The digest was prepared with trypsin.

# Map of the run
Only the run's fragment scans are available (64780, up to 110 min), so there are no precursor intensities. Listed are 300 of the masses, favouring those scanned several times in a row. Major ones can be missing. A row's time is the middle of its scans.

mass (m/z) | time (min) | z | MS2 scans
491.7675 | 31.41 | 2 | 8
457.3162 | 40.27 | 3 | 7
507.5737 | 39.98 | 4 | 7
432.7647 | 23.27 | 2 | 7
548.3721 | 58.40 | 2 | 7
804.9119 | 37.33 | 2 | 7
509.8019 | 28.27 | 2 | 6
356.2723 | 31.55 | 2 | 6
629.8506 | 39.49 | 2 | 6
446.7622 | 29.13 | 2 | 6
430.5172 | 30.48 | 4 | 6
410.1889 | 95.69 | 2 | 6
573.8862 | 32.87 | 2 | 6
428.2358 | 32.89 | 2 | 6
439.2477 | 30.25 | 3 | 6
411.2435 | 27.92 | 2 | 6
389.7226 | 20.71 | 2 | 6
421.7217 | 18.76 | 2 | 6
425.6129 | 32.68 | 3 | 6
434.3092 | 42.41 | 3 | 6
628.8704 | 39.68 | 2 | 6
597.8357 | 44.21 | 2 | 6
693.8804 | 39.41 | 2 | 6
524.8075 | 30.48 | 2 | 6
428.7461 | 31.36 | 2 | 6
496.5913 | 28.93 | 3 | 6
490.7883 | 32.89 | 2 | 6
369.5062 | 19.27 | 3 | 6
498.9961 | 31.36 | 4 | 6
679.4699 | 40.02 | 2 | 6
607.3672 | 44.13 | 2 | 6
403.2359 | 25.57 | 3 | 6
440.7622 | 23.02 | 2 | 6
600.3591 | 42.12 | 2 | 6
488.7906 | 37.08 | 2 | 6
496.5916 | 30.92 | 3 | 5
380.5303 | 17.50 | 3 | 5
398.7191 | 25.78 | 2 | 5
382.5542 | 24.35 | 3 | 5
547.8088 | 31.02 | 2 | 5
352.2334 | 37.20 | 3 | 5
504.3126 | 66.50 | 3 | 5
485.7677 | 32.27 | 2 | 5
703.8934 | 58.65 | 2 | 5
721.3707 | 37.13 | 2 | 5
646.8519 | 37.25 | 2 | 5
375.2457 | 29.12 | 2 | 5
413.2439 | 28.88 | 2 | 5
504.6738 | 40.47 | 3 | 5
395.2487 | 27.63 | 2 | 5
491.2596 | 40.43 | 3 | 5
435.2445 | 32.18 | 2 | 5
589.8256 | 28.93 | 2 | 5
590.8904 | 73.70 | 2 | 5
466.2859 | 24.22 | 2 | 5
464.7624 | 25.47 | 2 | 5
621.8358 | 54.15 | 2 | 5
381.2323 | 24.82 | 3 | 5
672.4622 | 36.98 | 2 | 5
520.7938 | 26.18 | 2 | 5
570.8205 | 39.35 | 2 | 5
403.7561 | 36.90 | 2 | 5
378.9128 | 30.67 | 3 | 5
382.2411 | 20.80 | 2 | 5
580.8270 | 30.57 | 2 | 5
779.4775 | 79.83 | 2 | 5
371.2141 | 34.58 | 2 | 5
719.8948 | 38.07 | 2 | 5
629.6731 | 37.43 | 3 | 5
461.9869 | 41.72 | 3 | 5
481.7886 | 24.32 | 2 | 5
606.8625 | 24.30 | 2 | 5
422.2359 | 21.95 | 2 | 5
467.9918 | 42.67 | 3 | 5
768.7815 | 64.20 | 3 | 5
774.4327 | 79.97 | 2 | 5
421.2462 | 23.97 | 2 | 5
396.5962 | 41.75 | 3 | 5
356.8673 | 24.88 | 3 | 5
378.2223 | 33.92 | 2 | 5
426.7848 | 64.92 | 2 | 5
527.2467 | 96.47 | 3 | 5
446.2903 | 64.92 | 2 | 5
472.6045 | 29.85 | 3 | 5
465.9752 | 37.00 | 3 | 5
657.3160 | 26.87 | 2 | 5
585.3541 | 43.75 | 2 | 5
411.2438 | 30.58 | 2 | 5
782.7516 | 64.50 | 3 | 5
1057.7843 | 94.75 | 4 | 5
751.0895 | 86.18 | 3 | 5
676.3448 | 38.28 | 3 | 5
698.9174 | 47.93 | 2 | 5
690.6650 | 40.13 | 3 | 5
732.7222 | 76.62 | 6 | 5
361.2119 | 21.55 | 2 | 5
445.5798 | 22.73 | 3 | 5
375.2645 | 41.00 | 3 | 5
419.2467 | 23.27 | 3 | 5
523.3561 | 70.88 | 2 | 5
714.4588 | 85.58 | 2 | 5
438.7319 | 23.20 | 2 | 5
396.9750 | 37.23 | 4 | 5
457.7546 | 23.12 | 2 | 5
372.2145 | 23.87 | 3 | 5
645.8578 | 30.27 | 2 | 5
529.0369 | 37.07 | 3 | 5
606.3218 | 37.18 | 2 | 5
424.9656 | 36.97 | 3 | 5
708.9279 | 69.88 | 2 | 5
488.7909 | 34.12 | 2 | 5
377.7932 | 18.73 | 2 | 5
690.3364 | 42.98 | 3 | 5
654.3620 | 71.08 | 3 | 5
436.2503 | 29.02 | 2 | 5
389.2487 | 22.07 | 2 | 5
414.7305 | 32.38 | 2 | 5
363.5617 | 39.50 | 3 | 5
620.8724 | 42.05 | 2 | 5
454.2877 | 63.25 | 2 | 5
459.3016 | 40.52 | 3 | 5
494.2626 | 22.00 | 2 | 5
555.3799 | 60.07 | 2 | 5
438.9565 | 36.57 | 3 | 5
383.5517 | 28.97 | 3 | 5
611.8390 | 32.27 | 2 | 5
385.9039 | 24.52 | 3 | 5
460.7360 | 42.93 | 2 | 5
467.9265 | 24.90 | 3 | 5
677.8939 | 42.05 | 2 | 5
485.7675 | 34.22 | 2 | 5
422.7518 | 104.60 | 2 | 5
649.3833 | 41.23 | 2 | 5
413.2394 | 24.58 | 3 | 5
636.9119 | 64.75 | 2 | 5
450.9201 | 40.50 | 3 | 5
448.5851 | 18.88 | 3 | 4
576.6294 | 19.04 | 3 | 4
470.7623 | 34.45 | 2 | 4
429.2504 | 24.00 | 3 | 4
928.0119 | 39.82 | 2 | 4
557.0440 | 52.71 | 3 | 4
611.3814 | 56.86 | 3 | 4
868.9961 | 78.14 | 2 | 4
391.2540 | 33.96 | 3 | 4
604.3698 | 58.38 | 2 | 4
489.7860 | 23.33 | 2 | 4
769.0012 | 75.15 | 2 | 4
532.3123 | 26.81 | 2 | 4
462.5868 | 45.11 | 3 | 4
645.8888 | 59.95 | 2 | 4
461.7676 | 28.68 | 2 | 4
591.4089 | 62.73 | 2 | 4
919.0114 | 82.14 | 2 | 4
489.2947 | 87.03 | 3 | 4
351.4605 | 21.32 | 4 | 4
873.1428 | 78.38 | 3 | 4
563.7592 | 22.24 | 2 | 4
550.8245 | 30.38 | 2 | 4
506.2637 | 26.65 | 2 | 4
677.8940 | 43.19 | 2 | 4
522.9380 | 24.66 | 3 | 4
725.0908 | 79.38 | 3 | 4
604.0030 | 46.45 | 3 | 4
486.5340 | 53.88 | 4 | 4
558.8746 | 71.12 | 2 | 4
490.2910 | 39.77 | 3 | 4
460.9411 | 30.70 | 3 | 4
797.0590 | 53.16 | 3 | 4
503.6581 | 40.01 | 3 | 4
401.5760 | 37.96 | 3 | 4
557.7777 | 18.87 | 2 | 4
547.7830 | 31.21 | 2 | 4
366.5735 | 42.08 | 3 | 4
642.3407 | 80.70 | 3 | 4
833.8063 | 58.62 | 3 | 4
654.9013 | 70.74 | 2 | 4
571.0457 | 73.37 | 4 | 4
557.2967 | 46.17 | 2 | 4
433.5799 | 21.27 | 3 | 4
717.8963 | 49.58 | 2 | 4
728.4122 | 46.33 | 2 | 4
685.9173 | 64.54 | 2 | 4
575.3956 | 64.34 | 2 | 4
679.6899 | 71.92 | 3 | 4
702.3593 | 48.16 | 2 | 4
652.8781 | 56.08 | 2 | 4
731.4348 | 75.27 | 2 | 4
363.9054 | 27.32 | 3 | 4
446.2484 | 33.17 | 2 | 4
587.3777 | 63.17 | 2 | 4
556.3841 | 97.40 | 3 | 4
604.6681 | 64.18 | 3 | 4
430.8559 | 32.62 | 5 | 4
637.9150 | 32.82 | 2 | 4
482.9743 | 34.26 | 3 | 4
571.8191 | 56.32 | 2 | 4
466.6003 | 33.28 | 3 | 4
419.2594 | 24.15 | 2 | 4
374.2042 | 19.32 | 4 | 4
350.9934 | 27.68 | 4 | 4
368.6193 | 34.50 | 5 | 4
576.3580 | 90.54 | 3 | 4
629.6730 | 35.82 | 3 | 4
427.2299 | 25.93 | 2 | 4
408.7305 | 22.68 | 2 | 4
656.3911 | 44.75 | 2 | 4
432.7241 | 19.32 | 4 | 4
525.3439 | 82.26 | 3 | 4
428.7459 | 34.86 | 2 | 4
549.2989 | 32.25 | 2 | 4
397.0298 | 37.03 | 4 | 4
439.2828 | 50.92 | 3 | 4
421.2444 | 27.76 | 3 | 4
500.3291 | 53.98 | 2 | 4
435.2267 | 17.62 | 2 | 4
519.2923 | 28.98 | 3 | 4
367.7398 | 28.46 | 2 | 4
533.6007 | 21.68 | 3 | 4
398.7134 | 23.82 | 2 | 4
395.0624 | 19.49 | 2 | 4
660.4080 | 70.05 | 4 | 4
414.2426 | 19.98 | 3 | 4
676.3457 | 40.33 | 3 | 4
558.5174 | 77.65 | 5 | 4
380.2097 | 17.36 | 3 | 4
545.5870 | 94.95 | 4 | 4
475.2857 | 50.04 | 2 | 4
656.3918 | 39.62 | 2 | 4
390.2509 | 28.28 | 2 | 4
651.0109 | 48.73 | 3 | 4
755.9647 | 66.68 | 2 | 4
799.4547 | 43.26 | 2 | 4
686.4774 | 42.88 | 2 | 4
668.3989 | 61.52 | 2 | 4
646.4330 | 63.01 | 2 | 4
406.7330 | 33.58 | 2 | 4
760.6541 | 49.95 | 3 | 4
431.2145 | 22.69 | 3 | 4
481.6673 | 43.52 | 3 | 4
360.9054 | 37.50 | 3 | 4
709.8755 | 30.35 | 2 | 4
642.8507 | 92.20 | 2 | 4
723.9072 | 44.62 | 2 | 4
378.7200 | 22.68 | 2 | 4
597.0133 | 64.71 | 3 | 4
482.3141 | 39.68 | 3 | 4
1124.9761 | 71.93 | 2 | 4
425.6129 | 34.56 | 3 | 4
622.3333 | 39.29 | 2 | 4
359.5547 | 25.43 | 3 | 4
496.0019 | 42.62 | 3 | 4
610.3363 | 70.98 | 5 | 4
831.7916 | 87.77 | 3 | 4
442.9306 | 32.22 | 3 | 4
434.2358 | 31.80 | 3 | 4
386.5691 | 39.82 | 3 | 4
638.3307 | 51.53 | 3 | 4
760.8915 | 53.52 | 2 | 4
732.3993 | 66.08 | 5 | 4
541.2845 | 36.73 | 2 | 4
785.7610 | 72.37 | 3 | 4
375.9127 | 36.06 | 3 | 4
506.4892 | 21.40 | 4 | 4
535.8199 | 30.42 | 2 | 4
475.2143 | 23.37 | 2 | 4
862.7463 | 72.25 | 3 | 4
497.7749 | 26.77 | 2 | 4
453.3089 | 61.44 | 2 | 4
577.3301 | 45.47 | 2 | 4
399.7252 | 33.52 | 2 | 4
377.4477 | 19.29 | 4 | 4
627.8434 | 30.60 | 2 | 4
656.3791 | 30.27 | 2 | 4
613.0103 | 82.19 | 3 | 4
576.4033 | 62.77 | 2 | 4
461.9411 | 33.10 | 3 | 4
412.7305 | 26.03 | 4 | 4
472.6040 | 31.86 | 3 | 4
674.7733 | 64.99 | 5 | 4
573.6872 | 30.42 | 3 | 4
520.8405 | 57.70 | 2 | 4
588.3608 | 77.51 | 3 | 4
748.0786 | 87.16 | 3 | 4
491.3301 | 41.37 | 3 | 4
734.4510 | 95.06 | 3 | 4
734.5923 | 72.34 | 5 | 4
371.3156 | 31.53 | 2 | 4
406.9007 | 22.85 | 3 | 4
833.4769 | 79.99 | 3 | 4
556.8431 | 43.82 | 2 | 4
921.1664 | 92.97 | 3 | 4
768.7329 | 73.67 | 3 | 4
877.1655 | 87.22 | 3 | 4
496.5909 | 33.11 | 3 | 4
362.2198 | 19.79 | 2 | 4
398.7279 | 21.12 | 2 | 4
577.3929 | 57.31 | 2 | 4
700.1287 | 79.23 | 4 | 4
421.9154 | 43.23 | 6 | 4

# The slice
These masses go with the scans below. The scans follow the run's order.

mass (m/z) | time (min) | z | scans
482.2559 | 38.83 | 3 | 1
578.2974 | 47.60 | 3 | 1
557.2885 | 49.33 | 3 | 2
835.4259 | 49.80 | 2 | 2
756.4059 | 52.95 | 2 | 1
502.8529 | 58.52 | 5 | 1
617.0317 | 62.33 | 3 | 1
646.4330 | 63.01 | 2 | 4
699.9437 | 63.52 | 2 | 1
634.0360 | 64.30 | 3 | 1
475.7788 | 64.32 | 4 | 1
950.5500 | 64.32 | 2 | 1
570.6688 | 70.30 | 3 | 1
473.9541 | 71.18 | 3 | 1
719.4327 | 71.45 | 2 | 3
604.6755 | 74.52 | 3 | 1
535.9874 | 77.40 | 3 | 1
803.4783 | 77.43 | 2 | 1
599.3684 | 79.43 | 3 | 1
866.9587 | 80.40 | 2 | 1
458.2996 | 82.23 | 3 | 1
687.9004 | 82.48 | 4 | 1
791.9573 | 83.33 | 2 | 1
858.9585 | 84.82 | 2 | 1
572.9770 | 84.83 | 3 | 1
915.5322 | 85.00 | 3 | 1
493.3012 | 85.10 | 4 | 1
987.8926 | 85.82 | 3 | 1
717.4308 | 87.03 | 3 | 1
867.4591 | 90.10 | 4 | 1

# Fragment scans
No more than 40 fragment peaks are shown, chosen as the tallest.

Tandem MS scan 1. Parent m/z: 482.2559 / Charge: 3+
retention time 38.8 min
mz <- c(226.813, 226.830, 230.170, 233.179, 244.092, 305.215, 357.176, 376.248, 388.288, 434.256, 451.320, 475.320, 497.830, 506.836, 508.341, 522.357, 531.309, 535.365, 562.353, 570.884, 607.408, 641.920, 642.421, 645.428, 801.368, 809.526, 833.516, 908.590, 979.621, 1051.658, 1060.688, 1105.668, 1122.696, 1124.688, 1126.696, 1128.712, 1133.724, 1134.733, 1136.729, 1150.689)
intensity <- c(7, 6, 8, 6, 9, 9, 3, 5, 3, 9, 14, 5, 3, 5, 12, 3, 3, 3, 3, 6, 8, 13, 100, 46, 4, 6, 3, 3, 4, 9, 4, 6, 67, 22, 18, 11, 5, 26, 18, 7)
First choice: [TMTpro]-EPLTMQHER
Certainty: 60%
Marked peaks:
305.22  intact tag
434.26  b1
531.31  b2
801.37  y6

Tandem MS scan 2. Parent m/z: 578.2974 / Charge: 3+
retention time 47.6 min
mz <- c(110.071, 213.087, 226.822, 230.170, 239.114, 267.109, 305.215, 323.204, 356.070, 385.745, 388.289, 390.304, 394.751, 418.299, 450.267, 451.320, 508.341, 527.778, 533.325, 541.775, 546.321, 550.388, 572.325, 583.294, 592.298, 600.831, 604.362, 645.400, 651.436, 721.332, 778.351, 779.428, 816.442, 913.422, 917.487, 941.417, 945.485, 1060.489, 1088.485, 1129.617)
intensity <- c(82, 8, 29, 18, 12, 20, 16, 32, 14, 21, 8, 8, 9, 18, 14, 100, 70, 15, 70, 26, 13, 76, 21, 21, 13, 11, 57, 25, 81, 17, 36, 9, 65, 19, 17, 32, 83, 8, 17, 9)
First choice: [TMTpro]-DGEDGYFHGK[TMTpro]
Certainty: 99%
Marked peaks:
110.07  imm H
305.22  intact tag
323.20  y3^2+
451.32  y1
508.34  y2
645.40  y3
721.33  b4
778.35  b5
913.42  a6
941.42  b6
1060.49  a7
1088.49  b7
Probably co-isolated: [TMTpro]-IDAPDEHTVK[TMTpro] [z=3] - b2 533.33, y2 550.39, b3 604.36, y3 651.44, b5 816.44, b6 945.49, y7 1129.62

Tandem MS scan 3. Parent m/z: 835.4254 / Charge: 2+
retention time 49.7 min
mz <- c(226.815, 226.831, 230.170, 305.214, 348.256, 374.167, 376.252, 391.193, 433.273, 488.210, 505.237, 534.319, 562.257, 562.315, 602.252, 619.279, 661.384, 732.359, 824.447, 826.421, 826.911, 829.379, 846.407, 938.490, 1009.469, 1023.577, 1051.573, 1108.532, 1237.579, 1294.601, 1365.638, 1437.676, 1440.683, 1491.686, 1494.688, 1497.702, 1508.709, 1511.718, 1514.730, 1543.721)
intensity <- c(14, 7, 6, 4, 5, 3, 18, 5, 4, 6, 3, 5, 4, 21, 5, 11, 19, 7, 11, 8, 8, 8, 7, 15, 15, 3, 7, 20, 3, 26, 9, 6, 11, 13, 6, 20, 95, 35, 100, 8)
First choice: [TMTpro]-AGEVYNLGGNSER
Certainty: 99%
Marked peaks:
305.21  intact tag
348.26  a1
374.17  y3-NH3
376.25  b1
391.19  y3
433.27  b2
488.21  y4-NH3
505.24  y4
534.32  a3
562.26  y5
562.32  b3
602.25  y6-NH3
619.28  y6
661.38  b4
732.36  y7
824.45  b5
826.42  parent-H2O^2+
826.91  parent-NH3^2+
829.38  y8-NH3
846.41  y8
938.49  b6
1009.47  y9
1023.58  a7
1051.57  b7
1108.53  y10
1237.58  y11
1294.60  y12

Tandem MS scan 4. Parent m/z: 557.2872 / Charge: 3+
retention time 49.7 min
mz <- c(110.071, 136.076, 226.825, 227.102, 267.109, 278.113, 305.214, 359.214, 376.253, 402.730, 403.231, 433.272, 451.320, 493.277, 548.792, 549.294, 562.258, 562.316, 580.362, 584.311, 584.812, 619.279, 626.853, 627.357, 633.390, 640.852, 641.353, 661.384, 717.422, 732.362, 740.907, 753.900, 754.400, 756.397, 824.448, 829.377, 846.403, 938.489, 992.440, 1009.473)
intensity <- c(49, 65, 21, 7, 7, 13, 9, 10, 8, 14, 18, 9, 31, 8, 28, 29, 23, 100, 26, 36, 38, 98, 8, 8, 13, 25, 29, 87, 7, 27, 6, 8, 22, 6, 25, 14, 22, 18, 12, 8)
The same neutral mass as scan 3, in a different charge state and at about the same time. Shared peaks include that scan's b4, b5, b6, y5, y6, y7, y8 and y9.
First choice: [TMTpro]-AGEVYNLGGNSER
Certainty: 99%
Marked peaks:
136.08  imm Y
278.11  internal YN
305.21  intact tag
376.25  b1
433.27  b2
562.26  y5
562.32  b3
619.28  y6
633.39  a4
661.38  b4
732.36  y7
824.45  b5
829.38  y8-NH3
846.40  y8
938.49  b6
992.44  y9-NH3
1009.47  y9

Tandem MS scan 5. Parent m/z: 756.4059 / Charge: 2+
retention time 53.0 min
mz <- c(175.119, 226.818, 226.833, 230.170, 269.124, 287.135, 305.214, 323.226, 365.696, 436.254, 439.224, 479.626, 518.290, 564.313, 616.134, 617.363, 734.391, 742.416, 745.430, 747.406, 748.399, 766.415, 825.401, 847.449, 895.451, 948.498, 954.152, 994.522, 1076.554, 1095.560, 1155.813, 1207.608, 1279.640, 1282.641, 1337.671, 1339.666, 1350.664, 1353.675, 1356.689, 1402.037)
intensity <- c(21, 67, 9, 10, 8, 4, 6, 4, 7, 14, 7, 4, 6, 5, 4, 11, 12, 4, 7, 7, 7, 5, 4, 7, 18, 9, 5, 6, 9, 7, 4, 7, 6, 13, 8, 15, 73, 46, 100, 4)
First choice: [TMTpro]-MQTTEVTLER
Certainty: 99%
Marked peaks:
175.12  y1
287.14  y2-NH3
305.21  intact tag
436.25  b1
518.29  y4
564.31  b2
617.36  y5
747.41  parent-H2O^2+
748.40  b4-H2O
766.42  b4
847.45  y7
895.45  b5
948.50  y8
994.52  b6
1076.55  y9
1095.56  b7
1337.67  b9

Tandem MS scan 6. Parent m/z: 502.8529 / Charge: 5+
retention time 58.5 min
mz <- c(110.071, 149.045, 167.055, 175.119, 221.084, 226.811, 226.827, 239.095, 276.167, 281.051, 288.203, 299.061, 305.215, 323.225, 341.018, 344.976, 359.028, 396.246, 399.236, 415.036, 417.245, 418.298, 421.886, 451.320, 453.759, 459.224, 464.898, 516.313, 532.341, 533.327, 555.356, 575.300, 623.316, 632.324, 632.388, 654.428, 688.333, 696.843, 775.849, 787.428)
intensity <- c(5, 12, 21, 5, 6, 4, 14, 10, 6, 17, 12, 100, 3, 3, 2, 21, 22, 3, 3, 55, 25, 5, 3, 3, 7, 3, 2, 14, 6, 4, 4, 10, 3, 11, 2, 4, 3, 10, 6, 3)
First choice: unassigned

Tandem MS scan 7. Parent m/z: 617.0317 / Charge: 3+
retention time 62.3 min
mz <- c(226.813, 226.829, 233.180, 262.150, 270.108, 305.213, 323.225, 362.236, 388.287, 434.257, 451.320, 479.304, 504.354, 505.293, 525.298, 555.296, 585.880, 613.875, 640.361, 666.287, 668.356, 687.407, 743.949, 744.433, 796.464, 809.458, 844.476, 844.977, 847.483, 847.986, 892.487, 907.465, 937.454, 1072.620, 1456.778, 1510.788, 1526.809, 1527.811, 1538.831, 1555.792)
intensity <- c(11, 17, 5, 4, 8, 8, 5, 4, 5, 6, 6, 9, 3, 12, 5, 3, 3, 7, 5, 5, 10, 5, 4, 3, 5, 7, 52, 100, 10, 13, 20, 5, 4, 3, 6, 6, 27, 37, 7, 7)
First choice: [TMTpro]-GYK[TMTpro]PATFLTSR
Certainty: 90%
Marked peaks:
262.15  y2
305.21  intact tag
362.24  b1
479.30  b3^2+
525.30  b2
613.88  b6^2+
687.41  b7^2+
743.95  b8^2+
744.43  y10^2+
892.49  y8

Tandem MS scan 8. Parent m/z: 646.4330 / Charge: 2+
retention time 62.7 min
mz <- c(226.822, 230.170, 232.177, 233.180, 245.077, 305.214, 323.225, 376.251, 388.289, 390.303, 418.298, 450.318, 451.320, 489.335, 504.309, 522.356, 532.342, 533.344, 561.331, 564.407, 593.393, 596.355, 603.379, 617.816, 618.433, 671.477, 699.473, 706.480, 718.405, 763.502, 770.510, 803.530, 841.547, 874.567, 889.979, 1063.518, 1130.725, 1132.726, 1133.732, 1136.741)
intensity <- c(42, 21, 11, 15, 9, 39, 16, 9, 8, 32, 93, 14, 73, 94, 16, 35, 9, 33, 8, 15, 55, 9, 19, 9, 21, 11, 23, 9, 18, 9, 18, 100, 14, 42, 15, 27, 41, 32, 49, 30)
First choice: [TMTpro]-LAPIAAK[TMTpro]
Certainty: 99%
Marked peaks:
305.21  intact tag
390.30  a1
418.30  b1
451.32  y1
489.34  b2
522.36  y2
593.39  y3
671.48  a4
699.47  b4
706.48  y4
770.51  b5
803.53  y5
841.55  b6
874.57  y6

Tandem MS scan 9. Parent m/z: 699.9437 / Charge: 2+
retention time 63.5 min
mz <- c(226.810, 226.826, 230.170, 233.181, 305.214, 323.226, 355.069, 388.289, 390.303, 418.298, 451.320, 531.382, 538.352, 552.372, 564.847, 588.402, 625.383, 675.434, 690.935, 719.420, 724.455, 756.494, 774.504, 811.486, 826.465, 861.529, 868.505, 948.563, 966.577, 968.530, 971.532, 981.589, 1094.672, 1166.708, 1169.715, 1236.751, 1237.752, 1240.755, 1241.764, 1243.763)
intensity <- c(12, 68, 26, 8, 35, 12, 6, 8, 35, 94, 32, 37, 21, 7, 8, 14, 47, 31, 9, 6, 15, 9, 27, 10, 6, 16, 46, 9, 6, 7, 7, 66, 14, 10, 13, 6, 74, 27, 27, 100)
First choice: [TMTpro]-ILGSVSSK[TMTpro]
Certainty: 99%
Marked peaks:
305.21  intact tag
390.30  a1
418.30  b1
451.32  y1
531.38  b2
538.35  y2
588.40  b3
625.38  y3
675.43  b4
690.94  parent-H2O^2+
724.46  y4
756.49  b5-H2O
774.50  b5
811.49  y5
861.53  b6
868.51  y6
948.56  b7
981.59  y7

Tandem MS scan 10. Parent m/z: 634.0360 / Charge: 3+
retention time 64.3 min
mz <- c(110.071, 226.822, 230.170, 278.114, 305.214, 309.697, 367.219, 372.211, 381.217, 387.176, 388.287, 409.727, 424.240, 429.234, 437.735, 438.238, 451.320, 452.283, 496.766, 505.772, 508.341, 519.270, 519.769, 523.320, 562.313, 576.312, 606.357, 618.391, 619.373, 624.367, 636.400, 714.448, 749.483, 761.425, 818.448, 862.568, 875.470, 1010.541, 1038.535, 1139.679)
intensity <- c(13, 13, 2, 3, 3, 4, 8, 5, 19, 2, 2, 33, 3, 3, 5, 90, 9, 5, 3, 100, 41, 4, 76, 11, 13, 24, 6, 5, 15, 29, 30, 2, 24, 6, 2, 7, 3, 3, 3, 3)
First choice: [TMTpro]-FATHGGYLLQGK[TMTpro]
Certainty: 99%
Marked peaks:
110.07  imm H
278.11  internal GGY
305.21  intact tag
372.21  b4-H2O^2+
381.22  b4^2+
409.73  b5^2+
429.23  b6-H2O^2+
438.24  b6^2+
451.32  y1
452.28  b1
508.34  y2
519.77  b7^2+
523.32  b2
576.31  b8^2+
606.36  b3-H2O
618.39  y3-H2O
619.37  y3-NH3
624.37  b3
636.40  y3
749.48  y4
761.43  b4
818.45  b5
862.57  y5
875.47  b6
1010.54  a7
1038.54  b7
1139.68  y8

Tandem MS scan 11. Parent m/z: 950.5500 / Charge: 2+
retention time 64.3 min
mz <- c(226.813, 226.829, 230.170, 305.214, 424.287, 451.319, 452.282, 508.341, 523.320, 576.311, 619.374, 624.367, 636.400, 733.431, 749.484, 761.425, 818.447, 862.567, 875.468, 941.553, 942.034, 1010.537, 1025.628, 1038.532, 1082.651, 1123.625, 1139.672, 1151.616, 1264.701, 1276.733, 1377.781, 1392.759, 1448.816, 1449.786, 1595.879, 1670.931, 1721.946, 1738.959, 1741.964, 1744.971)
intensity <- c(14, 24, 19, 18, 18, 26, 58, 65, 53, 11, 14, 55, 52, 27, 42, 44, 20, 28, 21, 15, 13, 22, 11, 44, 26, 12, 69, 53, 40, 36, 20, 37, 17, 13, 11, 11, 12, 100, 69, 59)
The same neutral mass as scan 10, at another charge and at about the same time. The peaks in common include that scan's b7, b8^2+, y1, y2, y3, y4, y5 and y8.
First choice: [TMTpro]-FATHGGYLLQGK[TMTpro]
Certainty: 99%
Marked peaks:
305.21  intact tag
424.29  a1
451.32  y1
452.28  b1
508.34  y2
523.32  b2
576.31  b8^2+
619.37  y3-NH3
624.37  b3
636.40  y3
733.43  a4
749.48  y4
761.43  b4
818.45  b5
862.57  y5
875.47  b6
941.55  parent-H2O^2+
942.03  parent-NH3^2+
1010.54  a7
1025.63  y6
1038.53  b7
1082.65  y7
1123.63  a8
1139.67  y8
1151.62  b8
1264.70  b9
1276.73  y9
1377.78  y10
1392.76  b10
1448.82  y11
1449.79  b11

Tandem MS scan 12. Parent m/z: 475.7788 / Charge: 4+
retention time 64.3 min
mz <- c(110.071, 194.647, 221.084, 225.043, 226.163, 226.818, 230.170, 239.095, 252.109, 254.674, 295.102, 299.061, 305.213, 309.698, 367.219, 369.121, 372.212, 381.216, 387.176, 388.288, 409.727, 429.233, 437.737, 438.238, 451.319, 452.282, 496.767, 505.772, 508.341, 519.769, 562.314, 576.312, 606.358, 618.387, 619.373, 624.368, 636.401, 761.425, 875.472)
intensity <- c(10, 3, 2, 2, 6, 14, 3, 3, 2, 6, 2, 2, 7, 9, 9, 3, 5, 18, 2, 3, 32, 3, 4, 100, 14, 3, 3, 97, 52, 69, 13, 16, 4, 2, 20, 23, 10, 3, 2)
Same neutral mass as scan 10, in a different charge state and at about the same time. The peaks in common include scan 10's b5^2+, b6, b6^2+, b7^2+, b8^2+, y1, y2 and y3.
First choice: [TMTpro]-FATHGGYLLQGK[TMTpro]
Certainty: 99%
Marked peaks:
110.07  imm H
226.16  y1^2+
252.11  internal HGG
254.67  y2^2+
305.21  intact tag
372.21  b4-H2O^2+
381.22  b4^2+
409.73  b5^2+
429.23  b6-H2O^2+
438.24  b6^2+
451.32  y1
452.28  b1
508.34  y2
519.77  b7^2+
576.31  b8^2+
606.36  b3-H2O
618.39  y3-H2O
619.37  y3-NH3
624.37  b3
636.40  y3
761.43  b4
875.47  b6

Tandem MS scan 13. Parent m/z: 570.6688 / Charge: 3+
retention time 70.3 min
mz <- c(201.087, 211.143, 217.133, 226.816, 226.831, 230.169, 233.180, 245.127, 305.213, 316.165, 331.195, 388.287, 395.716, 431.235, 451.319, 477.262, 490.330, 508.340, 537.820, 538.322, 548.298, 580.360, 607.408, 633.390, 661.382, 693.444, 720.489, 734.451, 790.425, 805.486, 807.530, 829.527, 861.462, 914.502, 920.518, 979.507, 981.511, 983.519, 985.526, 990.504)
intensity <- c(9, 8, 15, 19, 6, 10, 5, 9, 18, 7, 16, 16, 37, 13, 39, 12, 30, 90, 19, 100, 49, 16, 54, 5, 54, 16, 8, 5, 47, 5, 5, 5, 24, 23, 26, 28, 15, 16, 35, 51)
First choice: [TMTpro]-GDALEAEIVGK[TMTpro]
Certainty: 99%
Marked peaks:
201.09  internal EA
305.21  intact tag
451.32  y1
477.26  b2
490.33  y2-H2O
508.34  y2
548.30  b3
607.41  y3
633.39  a4
661.38  b4
720.49  y4
790.43  b5
861.46  b6
990.50  b7

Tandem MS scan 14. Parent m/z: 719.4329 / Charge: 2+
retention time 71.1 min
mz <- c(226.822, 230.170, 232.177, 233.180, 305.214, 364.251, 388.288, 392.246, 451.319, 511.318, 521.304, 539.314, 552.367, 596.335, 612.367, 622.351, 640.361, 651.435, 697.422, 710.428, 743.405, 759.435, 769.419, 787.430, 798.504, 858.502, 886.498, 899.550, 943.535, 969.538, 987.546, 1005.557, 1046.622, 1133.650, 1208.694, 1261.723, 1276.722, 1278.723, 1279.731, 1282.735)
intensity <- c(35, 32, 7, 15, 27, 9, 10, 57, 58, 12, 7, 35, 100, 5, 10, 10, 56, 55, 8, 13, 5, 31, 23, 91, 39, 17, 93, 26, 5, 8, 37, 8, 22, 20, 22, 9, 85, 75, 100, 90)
First choice: [TMTpro]-SFTFVTK[TMTpro]
Certainty: 99%
Marked peaks:
305.21  intact tag
364.25  a1
392.25  b1
451.32  y1
511.32  a2
521.30  b2-H2O
539.31  b2
552.37  y2
612.37  a3
622.35  b3-H2O
640.36  b3
651.44  y3
710.43  parent-H2O^2+
759.44  a4
769.42  b4-H2O
787.43  b4
798.50  y4
858.50  a5
886.50  b5
899.55  y5
969.54  b6-H2O
987.55  b6
1046.62  y6

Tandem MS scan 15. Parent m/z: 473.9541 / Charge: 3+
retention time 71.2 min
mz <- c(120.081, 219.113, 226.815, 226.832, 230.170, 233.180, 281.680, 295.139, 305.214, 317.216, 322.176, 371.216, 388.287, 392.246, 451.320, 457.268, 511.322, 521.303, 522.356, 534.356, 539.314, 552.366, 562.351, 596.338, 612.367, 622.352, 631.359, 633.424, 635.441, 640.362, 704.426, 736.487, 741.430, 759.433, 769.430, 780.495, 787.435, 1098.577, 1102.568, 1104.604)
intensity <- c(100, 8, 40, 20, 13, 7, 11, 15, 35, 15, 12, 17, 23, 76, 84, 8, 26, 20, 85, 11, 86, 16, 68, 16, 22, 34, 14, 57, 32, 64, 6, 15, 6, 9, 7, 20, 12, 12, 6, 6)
First choice: [TMTpro]-SFTFVT[Dehydrated]K[TMTpro]
Certainty: 50%
Marked peaks:
120.08  imm F
305.21  intact tag
317.22  y3^2+
392.25  b1
451.32  y1
511.32  a2
521.30  b2-H2O
534.36  y2
539.31  b2
612.37  a3
622.35  b3-H2O
633.42  y3
640.36  b3
759.43  a4
780.50  y4
787.44  b4

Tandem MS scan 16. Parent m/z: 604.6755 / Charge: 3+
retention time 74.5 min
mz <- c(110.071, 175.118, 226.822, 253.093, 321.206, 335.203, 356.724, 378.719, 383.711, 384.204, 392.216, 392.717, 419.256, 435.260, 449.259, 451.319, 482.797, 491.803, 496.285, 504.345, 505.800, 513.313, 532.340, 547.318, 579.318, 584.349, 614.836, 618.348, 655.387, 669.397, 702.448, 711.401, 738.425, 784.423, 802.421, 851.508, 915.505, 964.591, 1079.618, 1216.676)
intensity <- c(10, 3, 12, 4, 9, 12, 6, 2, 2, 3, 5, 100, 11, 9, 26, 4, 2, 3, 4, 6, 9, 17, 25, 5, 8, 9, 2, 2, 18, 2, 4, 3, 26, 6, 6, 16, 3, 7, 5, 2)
First choice: [TMTpro]-NLHDLLM[Oxidation]AAPAGLR
Certainty: 99%
Marked peaks:
110.07  imm H
175.12  y1
253.09  internal HD
335.20  b3^2+
383.71  b4-H2O^2+
384.20  b4-NH3^2+
392.72  b4^2+
419.26  b1
449.26  b5^2+
496.29  y5-NH3
504.35  a2
505.80  b6^2+
513.31  y5
532.34  b2
579.32  b7^2+
584.35  y6
614.84  b8^2+
655.39  y7
669.40  b3
738.43  y8-CH4SO
784.42  b4
802.42  y8
851.51  y9-CH4SO
915.51  y9
964.59  y10-CH4SO
1079.62  y11-CH4SO
1216.68  y12-CH4SO

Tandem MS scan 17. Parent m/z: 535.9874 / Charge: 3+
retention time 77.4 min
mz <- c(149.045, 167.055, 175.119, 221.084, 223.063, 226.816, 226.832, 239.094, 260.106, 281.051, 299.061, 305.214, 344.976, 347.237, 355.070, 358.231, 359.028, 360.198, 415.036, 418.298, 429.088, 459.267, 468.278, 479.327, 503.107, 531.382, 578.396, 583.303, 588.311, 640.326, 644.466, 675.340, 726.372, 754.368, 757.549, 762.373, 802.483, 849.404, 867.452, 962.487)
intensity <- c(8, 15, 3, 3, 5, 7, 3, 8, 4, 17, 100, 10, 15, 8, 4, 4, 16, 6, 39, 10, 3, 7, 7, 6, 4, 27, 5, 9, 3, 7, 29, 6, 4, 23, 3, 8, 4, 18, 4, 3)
First choice: [TMTpro]-LLLISSSEVGQR
Certainty: 99%
Marked peaks:
175.12  y1
305.21  intact tag
360.20  y3
418.30  b1
459.27  y4
531.38  b2
588.31  y5
644.47  b3
675.34  y6
757.55  b4
762.37  y7
849.40  y8
962.49  y9

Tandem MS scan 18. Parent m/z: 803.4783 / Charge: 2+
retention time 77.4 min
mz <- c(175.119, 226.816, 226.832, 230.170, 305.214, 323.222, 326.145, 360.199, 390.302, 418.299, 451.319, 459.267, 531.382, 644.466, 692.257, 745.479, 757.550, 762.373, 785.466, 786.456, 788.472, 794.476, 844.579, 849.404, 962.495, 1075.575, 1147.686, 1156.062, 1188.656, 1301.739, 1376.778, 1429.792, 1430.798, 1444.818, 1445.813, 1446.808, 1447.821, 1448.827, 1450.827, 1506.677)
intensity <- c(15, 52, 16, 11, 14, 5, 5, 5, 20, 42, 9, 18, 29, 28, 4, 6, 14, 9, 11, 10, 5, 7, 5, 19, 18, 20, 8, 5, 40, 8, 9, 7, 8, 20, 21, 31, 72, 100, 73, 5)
The same neutral mass as scan 17, at another charge and at about the same time. The peaks in common include scan 17's b3, b4, y1, y3, y4, y7, y8 and y9.
First choice: [TMTpro]-LLLISSSEVGQR
Certainty: 99%
Marked peaks:
175.12  y1
305.21  intact tag
360.20  y3
390.30  a1
418.30  b1
459.27  y4
531.38  b2
644.47  b3
757.55  b4
762.37  y7
794.48  parent-H2O^2+
844.58  b5
849.40  y8
962.50  y9
1075.58  y10
1147.69  b8
1188.66  y11

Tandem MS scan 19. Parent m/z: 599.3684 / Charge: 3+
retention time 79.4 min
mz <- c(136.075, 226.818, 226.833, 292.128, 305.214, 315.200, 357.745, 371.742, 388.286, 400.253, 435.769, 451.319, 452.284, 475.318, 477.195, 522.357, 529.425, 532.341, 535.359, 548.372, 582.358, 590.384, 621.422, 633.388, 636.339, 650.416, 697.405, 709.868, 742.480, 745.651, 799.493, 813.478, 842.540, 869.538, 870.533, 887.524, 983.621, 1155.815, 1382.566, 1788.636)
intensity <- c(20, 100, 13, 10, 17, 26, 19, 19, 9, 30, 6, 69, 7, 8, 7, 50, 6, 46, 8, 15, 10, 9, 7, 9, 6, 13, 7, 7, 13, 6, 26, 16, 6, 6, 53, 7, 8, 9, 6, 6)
First choice: [TMTpro]-GLGPIGAIYQAK[TMTpro]
Certainty: 99%
Marked peaks:
136.08  imm Y
292.13  internal YQ
305.21  intact tag
451.32  y1
452.28  internal PIGAI
475.32  b2
522.36  y2
532.34  b3
633.39  y3-NH3
650.42  y3
742.48  b5
799.49  b6
813.48  y4
842.54  a7
870.53  b7
983.62  b8

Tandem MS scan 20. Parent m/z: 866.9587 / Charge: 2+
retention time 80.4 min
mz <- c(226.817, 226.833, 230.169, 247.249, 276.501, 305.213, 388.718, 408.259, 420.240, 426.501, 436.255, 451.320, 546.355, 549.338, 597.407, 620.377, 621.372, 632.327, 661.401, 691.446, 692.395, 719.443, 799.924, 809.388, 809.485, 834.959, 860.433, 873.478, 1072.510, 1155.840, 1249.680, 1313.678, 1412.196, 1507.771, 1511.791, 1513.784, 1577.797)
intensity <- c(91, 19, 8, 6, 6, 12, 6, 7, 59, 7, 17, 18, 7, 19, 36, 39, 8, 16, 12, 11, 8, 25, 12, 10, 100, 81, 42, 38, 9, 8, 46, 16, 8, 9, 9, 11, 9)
First choice: [TMTpro]-DPDLDPDLLM[Oxidation]LR
Certainty: 90%
Marked peaks:
305.21  intact tag
388.72  y6^2+
420.24  b1
597.41  y5-CH4SO
632.33  b3
661.40  y5
809.49  y7-CH4SO
834.96  parent-CH4SO^2+
860.43  b5
873.48  y7
1072.51  b7
1249.68  y11-CH4SO
1313.68  y11

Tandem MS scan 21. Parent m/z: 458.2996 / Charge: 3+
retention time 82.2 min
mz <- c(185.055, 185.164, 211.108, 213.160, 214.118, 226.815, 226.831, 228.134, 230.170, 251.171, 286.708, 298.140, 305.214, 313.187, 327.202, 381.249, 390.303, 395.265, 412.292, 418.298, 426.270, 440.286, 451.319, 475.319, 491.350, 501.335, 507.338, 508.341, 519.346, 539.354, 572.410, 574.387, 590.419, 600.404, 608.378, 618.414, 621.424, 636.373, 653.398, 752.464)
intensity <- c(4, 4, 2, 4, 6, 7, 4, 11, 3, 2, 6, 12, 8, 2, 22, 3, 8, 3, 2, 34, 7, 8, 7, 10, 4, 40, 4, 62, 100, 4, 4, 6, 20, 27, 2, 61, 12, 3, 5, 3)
First choice: LNVLVNVLGK[TMTpro]
Certainty: 99%
Marked peaks:
211.11  b2-NH3
228.13  b2
305.21  intact tag
313.19  internal VNV
327.20  b3
412.29  a4
426.27  internal NVLV
440.29  b4
451.32  y1
508.34  y2
539.35  b5
621.42  y3
636.37  b6-NH3
653.40  b6
752.46  b7

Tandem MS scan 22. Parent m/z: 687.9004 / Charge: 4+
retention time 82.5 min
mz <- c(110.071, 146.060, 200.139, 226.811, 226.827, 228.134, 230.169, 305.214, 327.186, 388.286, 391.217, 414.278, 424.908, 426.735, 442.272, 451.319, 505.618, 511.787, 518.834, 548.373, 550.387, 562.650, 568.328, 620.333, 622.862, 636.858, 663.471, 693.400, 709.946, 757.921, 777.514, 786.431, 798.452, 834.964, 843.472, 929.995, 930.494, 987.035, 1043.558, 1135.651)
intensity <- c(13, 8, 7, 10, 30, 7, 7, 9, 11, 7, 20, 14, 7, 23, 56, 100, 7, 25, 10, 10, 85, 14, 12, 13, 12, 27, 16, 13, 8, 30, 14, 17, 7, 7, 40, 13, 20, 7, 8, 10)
First choice: [TMTpro]-HPNQALGLHLEGPW[Trp->Kynurenin]LNLVK[TMTpro]
Certainty: 90%
Marked peaks:
110.07  imm H
200.14  internal LN-CO
228.13  internal LN
305.21  intact tag
327.19  b3^2+
391.22  b4^2+
414.28  a1
424.91  b9^3+
426.74  b5^2+
442.27  b1
451.32  y1
505.62  b11^3+
511.79  b7^2+
550.39  y2
568.33  b8^2+
620.33  b14^3+
636.86  b9^2+
663.47  y3
693.40  b10^2+
757.92  b11^2+
777.51  y4
786.43  b12^2+
834.96  b13^2+
930.00  b14^2+
930.49  b14^2+ isotope
1043.56  b16^2+
1135.65  b8

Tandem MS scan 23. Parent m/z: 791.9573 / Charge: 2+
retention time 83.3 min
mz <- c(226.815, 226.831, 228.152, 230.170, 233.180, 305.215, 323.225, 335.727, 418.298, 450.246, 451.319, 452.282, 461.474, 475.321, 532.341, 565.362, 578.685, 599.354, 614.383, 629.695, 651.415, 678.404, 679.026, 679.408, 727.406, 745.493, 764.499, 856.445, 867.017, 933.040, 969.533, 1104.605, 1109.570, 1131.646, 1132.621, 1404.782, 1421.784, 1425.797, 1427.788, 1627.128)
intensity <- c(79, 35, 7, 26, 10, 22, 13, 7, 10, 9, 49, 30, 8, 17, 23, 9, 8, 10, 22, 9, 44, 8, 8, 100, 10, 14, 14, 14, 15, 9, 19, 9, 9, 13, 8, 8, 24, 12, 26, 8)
First choice: [TMTpro]-FFQELYK[TMTpro]
Certainty: 99%
Marked peaks:
305.22  intact tag
451.32  y1
452.28  b1
599.35  b2
614.38  y2
727.41  b3
856.45  b4
969.53  b5
1131.65  y6

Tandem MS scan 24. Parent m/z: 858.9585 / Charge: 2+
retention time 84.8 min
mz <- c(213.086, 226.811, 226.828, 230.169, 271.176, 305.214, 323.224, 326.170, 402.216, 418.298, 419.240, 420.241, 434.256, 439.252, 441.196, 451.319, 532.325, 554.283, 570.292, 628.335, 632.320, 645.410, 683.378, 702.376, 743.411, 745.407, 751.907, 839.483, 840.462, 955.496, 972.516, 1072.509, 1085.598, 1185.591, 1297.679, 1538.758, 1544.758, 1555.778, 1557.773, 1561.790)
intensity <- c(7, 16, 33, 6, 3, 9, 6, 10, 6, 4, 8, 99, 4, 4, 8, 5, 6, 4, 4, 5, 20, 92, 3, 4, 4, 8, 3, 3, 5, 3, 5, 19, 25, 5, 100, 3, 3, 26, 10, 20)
Relative to scan 20, the neutral mass is about 16.00 Da lighter. Recurring here: that scan's b1, b3 and b7. Moved by the same mass: that scan's y5 to 645.41, y11 to 1297.68.
First choice: [TMTpro]-DPDLDPDLLMLR
Certainty: 99%
Marked peaks:
213.09  internal PD
271.18  y2-NH3
305.21  intact tag
326.17  internal PDL
402.22  y3-NH3
419.24  y3
420.24  b1
439.25  internal PDLL
441.20  internal PDLD
532.33  y4
570.29  internal PDLLM
632.32  b3
645.41  y5
683.38  internal PDLLML
743.41  y6-NH3
745.41  b4
839.48  y7-H2O
840.46  y7-NH3
955.50  y8-NH3
972.52  y8
1072.51  b7
1085.60  y9
1185.59  b8
1297.68  y11

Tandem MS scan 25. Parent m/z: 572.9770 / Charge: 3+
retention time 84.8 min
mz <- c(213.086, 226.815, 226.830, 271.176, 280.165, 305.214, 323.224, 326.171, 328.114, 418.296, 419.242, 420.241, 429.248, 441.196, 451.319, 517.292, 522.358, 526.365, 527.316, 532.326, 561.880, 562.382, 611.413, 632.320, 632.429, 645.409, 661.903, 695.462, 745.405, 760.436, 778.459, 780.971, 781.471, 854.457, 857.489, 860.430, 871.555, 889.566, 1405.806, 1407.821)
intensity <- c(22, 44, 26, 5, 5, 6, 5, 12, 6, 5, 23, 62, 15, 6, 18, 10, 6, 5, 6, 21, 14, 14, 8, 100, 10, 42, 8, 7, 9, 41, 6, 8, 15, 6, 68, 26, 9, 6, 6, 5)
The same neutral mass as scan 24, in a different charge state and at about the same time. The peaks in common include that scan's b1, b3, b4, y3, y4 and y5.
First choice: [TMTpro]-DPDLDPDLLMLR
Certainty: 99%
Marked peaks:
213.09  internal PD
271.18  y2-NH3
305.21  intact tag
326.17  internal PDL
328.11  internal DPD
419.24  y3
420.24  b1
429.25  y7^2+
441.20  internal PDLD
517.29  b2
532.33  y4
632.32  b3
645.41  y5
745.41  b4
760.44  y6
857.49  y7
860.43  b5

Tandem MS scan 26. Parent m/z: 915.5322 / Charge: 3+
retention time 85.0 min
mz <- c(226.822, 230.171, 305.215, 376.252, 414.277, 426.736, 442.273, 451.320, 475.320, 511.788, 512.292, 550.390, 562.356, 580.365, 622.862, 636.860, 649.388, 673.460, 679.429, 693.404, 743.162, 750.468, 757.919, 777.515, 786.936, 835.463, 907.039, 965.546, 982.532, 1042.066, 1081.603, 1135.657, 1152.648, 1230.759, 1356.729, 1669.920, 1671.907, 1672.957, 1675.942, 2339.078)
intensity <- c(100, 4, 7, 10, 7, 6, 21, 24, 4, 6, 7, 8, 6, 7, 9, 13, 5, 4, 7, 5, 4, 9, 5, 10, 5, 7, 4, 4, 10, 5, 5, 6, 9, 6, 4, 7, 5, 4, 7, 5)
Relative to scan 22, this peptide measures about 4.00 Da lighter. The peaks in common include scan 22's b7^2+, b8, b9^2+, b10^2+, b11^2+, y1, y2 and y4.
First choice: [TMTpro]-HPNQALGLHLEGPWLNLVK[TMTpro]
Certainty: 99%
Marked peaks:
305.22  intact tag
414.28  a1
426.74  b5^2+
442.27  b1
451.32  y1
511.79  b7^2+
512.29  b7^2+ isotope
550.39  y2
636.86  b9^2+
693.40  b10^2+
757.92  b11^2+
777.52  y4
965.55  b6
1135.66  b8
1230.76  y8

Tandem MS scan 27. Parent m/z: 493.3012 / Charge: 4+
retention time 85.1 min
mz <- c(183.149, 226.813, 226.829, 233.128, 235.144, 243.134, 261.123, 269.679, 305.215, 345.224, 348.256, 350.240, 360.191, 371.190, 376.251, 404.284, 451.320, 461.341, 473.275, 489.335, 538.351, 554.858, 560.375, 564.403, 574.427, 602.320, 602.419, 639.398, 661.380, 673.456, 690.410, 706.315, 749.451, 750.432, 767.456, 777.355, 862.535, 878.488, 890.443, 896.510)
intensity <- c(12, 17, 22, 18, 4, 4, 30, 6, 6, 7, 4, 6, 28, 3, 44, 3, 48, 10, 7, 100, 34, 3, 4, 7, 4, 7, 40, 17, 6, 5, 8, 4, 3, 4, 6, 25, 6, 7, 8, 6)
First choice: [TMTpro]-ALIPYVIEQTSK[TMTpro]
Certainty: 99%
Marked peaks:
233.13  internal PY-CO
243.13  internal IE
261.12  internal PY
269.68  y2^2+
305.22  intact tag
348.26  a1
360.19  internal PYV
371.19  internal IEQ
376.25  b1
451.32  y1
461.34  a2
473.28  internal IPYV
489.34  b2
538.35  y2
574.43  a3
602.32  internal PYVIE
602.42  b3
639.40  y3
749.45  y4-H2O
750.43  y4-NH3
767.46  y4
862.54  b5
878.49  y5-H2O

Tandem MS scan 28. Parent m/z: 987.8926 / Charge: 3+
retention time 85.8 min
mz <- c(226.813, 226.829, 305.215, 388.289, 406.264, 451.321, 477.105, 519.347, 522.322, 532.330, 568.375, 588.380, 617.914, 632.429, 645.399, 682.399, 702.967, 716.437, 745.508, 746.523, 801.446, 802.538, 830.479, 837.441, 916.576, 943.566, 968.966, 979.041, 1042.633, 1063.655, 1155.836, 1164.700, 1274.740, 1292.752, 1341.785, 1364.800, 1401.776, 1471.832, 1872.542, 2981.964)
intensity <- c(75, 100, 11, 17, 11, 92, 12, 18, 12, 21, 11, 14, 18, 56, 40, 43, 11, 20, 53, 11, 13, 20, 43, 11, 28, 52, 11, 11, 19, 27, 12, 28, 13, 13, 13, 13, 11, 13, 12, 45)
First choice: [TMTpro]-TLLLGNFTQAQEDALVLNAGHK[TMTpro]
Certainty: 99%
Marked peaks:
305.22  intact tag
406.26  b1
451.32  y1
519.35  b2
588.38  y2
632.43  b3
645.40  y3
716.44  y4
745.51  b4
802.54  b5
830.48  y5
916.58  b6
943.57  y6
1042.63  y7
1063.66  b7
1164.70  b8
1274.74  b9-H2O
1292.75  b9
1341.79  y10

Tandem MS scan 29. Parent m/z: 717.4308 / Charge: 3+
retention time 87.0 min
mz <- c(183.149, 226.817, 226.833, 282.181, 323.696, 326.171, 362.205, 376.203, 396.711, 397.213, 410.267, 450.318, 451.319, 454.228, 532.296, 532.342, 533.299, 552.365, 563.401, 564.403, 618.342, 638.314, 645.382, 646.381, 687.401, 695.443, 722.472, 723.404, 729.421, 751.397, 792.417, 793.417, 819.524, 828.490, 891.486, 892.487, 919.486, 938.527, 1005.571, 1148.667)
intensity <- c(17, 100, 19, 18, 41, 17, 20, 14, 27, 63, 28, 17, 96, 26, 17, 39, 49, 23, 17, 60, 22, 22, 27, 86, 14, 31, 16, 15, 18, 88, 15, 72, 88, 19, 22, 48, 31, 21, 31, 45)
First choice: [TMTpro]-EM[Oxidation]GIPAIVSIPGLTK[TMTpro]
Certainty: 99%
Marked peaks:
282.18  internal IPA
410.27  y5^2+
451.32  y1
552.37  y2
638.31  b3
687.40  b4-CH4SO
722.47  y4
723.40  a4
751.40  b4
819.52  y5
891.49  a6
919.49  b6
Probably co-isolated: [TMTpro]-GGNLM[Oxidation]VLPLDQMLK[TMTpro] [z=3] - b3 533.30, y2 564.40, b4 646.38, y3 695.44, b5 793.42, b6 892.49, y5 938.53, b7 1005.57, y7 1148.67

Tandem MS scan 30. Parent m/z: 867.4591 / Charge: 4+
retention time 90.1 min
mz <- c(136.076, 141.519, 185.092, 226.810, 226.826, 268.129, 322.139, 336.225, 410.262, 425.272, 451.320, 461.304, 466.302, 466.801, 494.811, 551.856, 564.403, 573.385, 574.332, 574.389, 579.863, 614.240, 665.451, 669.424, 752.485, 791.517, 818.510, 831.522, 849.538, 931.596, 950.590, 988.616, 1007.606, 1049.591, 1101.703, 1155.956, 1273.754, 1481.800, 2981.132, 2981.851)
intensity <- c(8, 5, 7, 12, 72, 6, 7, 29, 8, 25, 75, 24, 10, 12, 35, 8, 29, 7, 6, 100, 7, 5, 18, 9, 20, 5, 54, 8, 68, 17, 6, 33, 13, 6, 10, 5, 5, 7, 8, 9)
First choice: [TMTpro]-GVLPFLGLGGGYTGYETN[Deamidated]GATEGTPSTIK[TMTpro]
Certainty: 90%
Marked peaks:
136.08  imm Y
185.09  internal PS
322.14  internal GYT
425.27  y5^2+
451.32  y1
461.30  b2
564.40  y2
574.39  b3
665.45  y3
752.49  y4
818.51  b5
831.52  y5-H2O
849.54  y5
931.60  b6
950.59  y6
988.62  b7
1007.61  y7
1101.70  b8

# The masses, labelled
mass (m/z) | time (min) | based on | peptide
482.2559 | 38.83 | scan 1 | [TMTpro]-EPLTMQHER (uncertain)
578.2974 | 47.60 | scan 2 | [TMTpro]-DGEDGYFHGK[TMTpro]
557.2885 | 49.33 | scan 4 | [TMTpro]-AGEVYNLGGNSER
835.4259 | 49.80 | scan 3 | [TMTpro]-AGEVYNLGGNSER
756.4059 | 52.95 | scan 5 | [TMTpro]-MQTTEVTLER
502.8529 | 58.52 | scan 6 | unknown
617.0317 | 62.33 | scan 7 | [TMTpro]-GYK[TMTpro]PATFLTSR
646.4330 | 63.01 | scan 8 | [TMTpro]-LAPIAAK[TMTpro]
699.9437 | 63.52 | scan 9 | [TMTpro]-ILGSVSSK[TMTpro]
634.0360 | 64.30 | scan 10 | [TMTpro]-FATHGGYLLQGK[TMTpro]
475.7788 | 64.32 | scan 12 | [TMTpro]-FATHGGYLLQGK[TMTpro]
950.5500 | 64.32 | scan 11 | [TMTpro]-FATHGGYLLQGK[TMTpro]
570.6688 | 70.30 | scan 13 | [TMTpro]-GDALEAEIVGK[TMTpro]
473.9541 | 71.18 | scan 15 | [TMTpro]-SFTFVT[Dehydrated]K[TMTpro] (only a guess)
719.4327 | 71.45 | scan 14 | [TMTpro]-SFTFVTK[TMTpro]
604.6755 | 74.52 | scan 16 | [TMTpro]-NLHDLLM[Oxidation]AAPAGLR
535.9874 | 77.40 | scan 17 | [TMTpro]-LLLISSSEVGQR
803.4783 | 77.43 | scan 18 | [TMTpro]-LLLISSSEVGQR
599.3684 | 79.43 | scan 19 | [TMTpro]-GLGPIGAIYQAK[TMTpro]
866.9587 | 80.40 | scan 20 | [TMTpro]-DPDLDPDLLM[Oxidation]LR
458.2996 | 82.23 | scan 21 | LNVLVNVLGK[TMTpro]
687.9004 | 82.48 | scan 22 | [TMTpro]-HPNQALGLHLEGPW[Trp->Kynurenin]LNLVK[TMTpro]
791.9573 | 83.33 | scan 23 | [TMTpro]-FFQELYK[TMTpro]
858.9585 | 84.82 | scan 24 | [TMTpro]-DPDLDPDLLMLR
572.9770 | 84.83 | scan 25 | [TMTpro]-DPDLDPDLLMLR
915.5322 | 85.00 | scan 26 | [TMTpro]-HPNQALGLHLEGPWLNLVK[TMTpro]
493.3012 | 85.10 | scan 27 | [TMTpro]-ALIPYVIEQTSK[TMTpro]
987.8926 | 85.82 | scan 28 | [TMTpro]-TLLLGNFTQAQEDALVLNAGHK[TMTpro]
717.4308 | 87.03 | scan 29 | [TMTpro]-EM[Oxidation]GIPAIVSIPGLTK[TMTpro]
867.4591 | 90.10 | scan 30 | [TMTpro]-GVLPFLGLGGGYTGYETN[Deamidated]GATEGTPSTIK[TMTpro]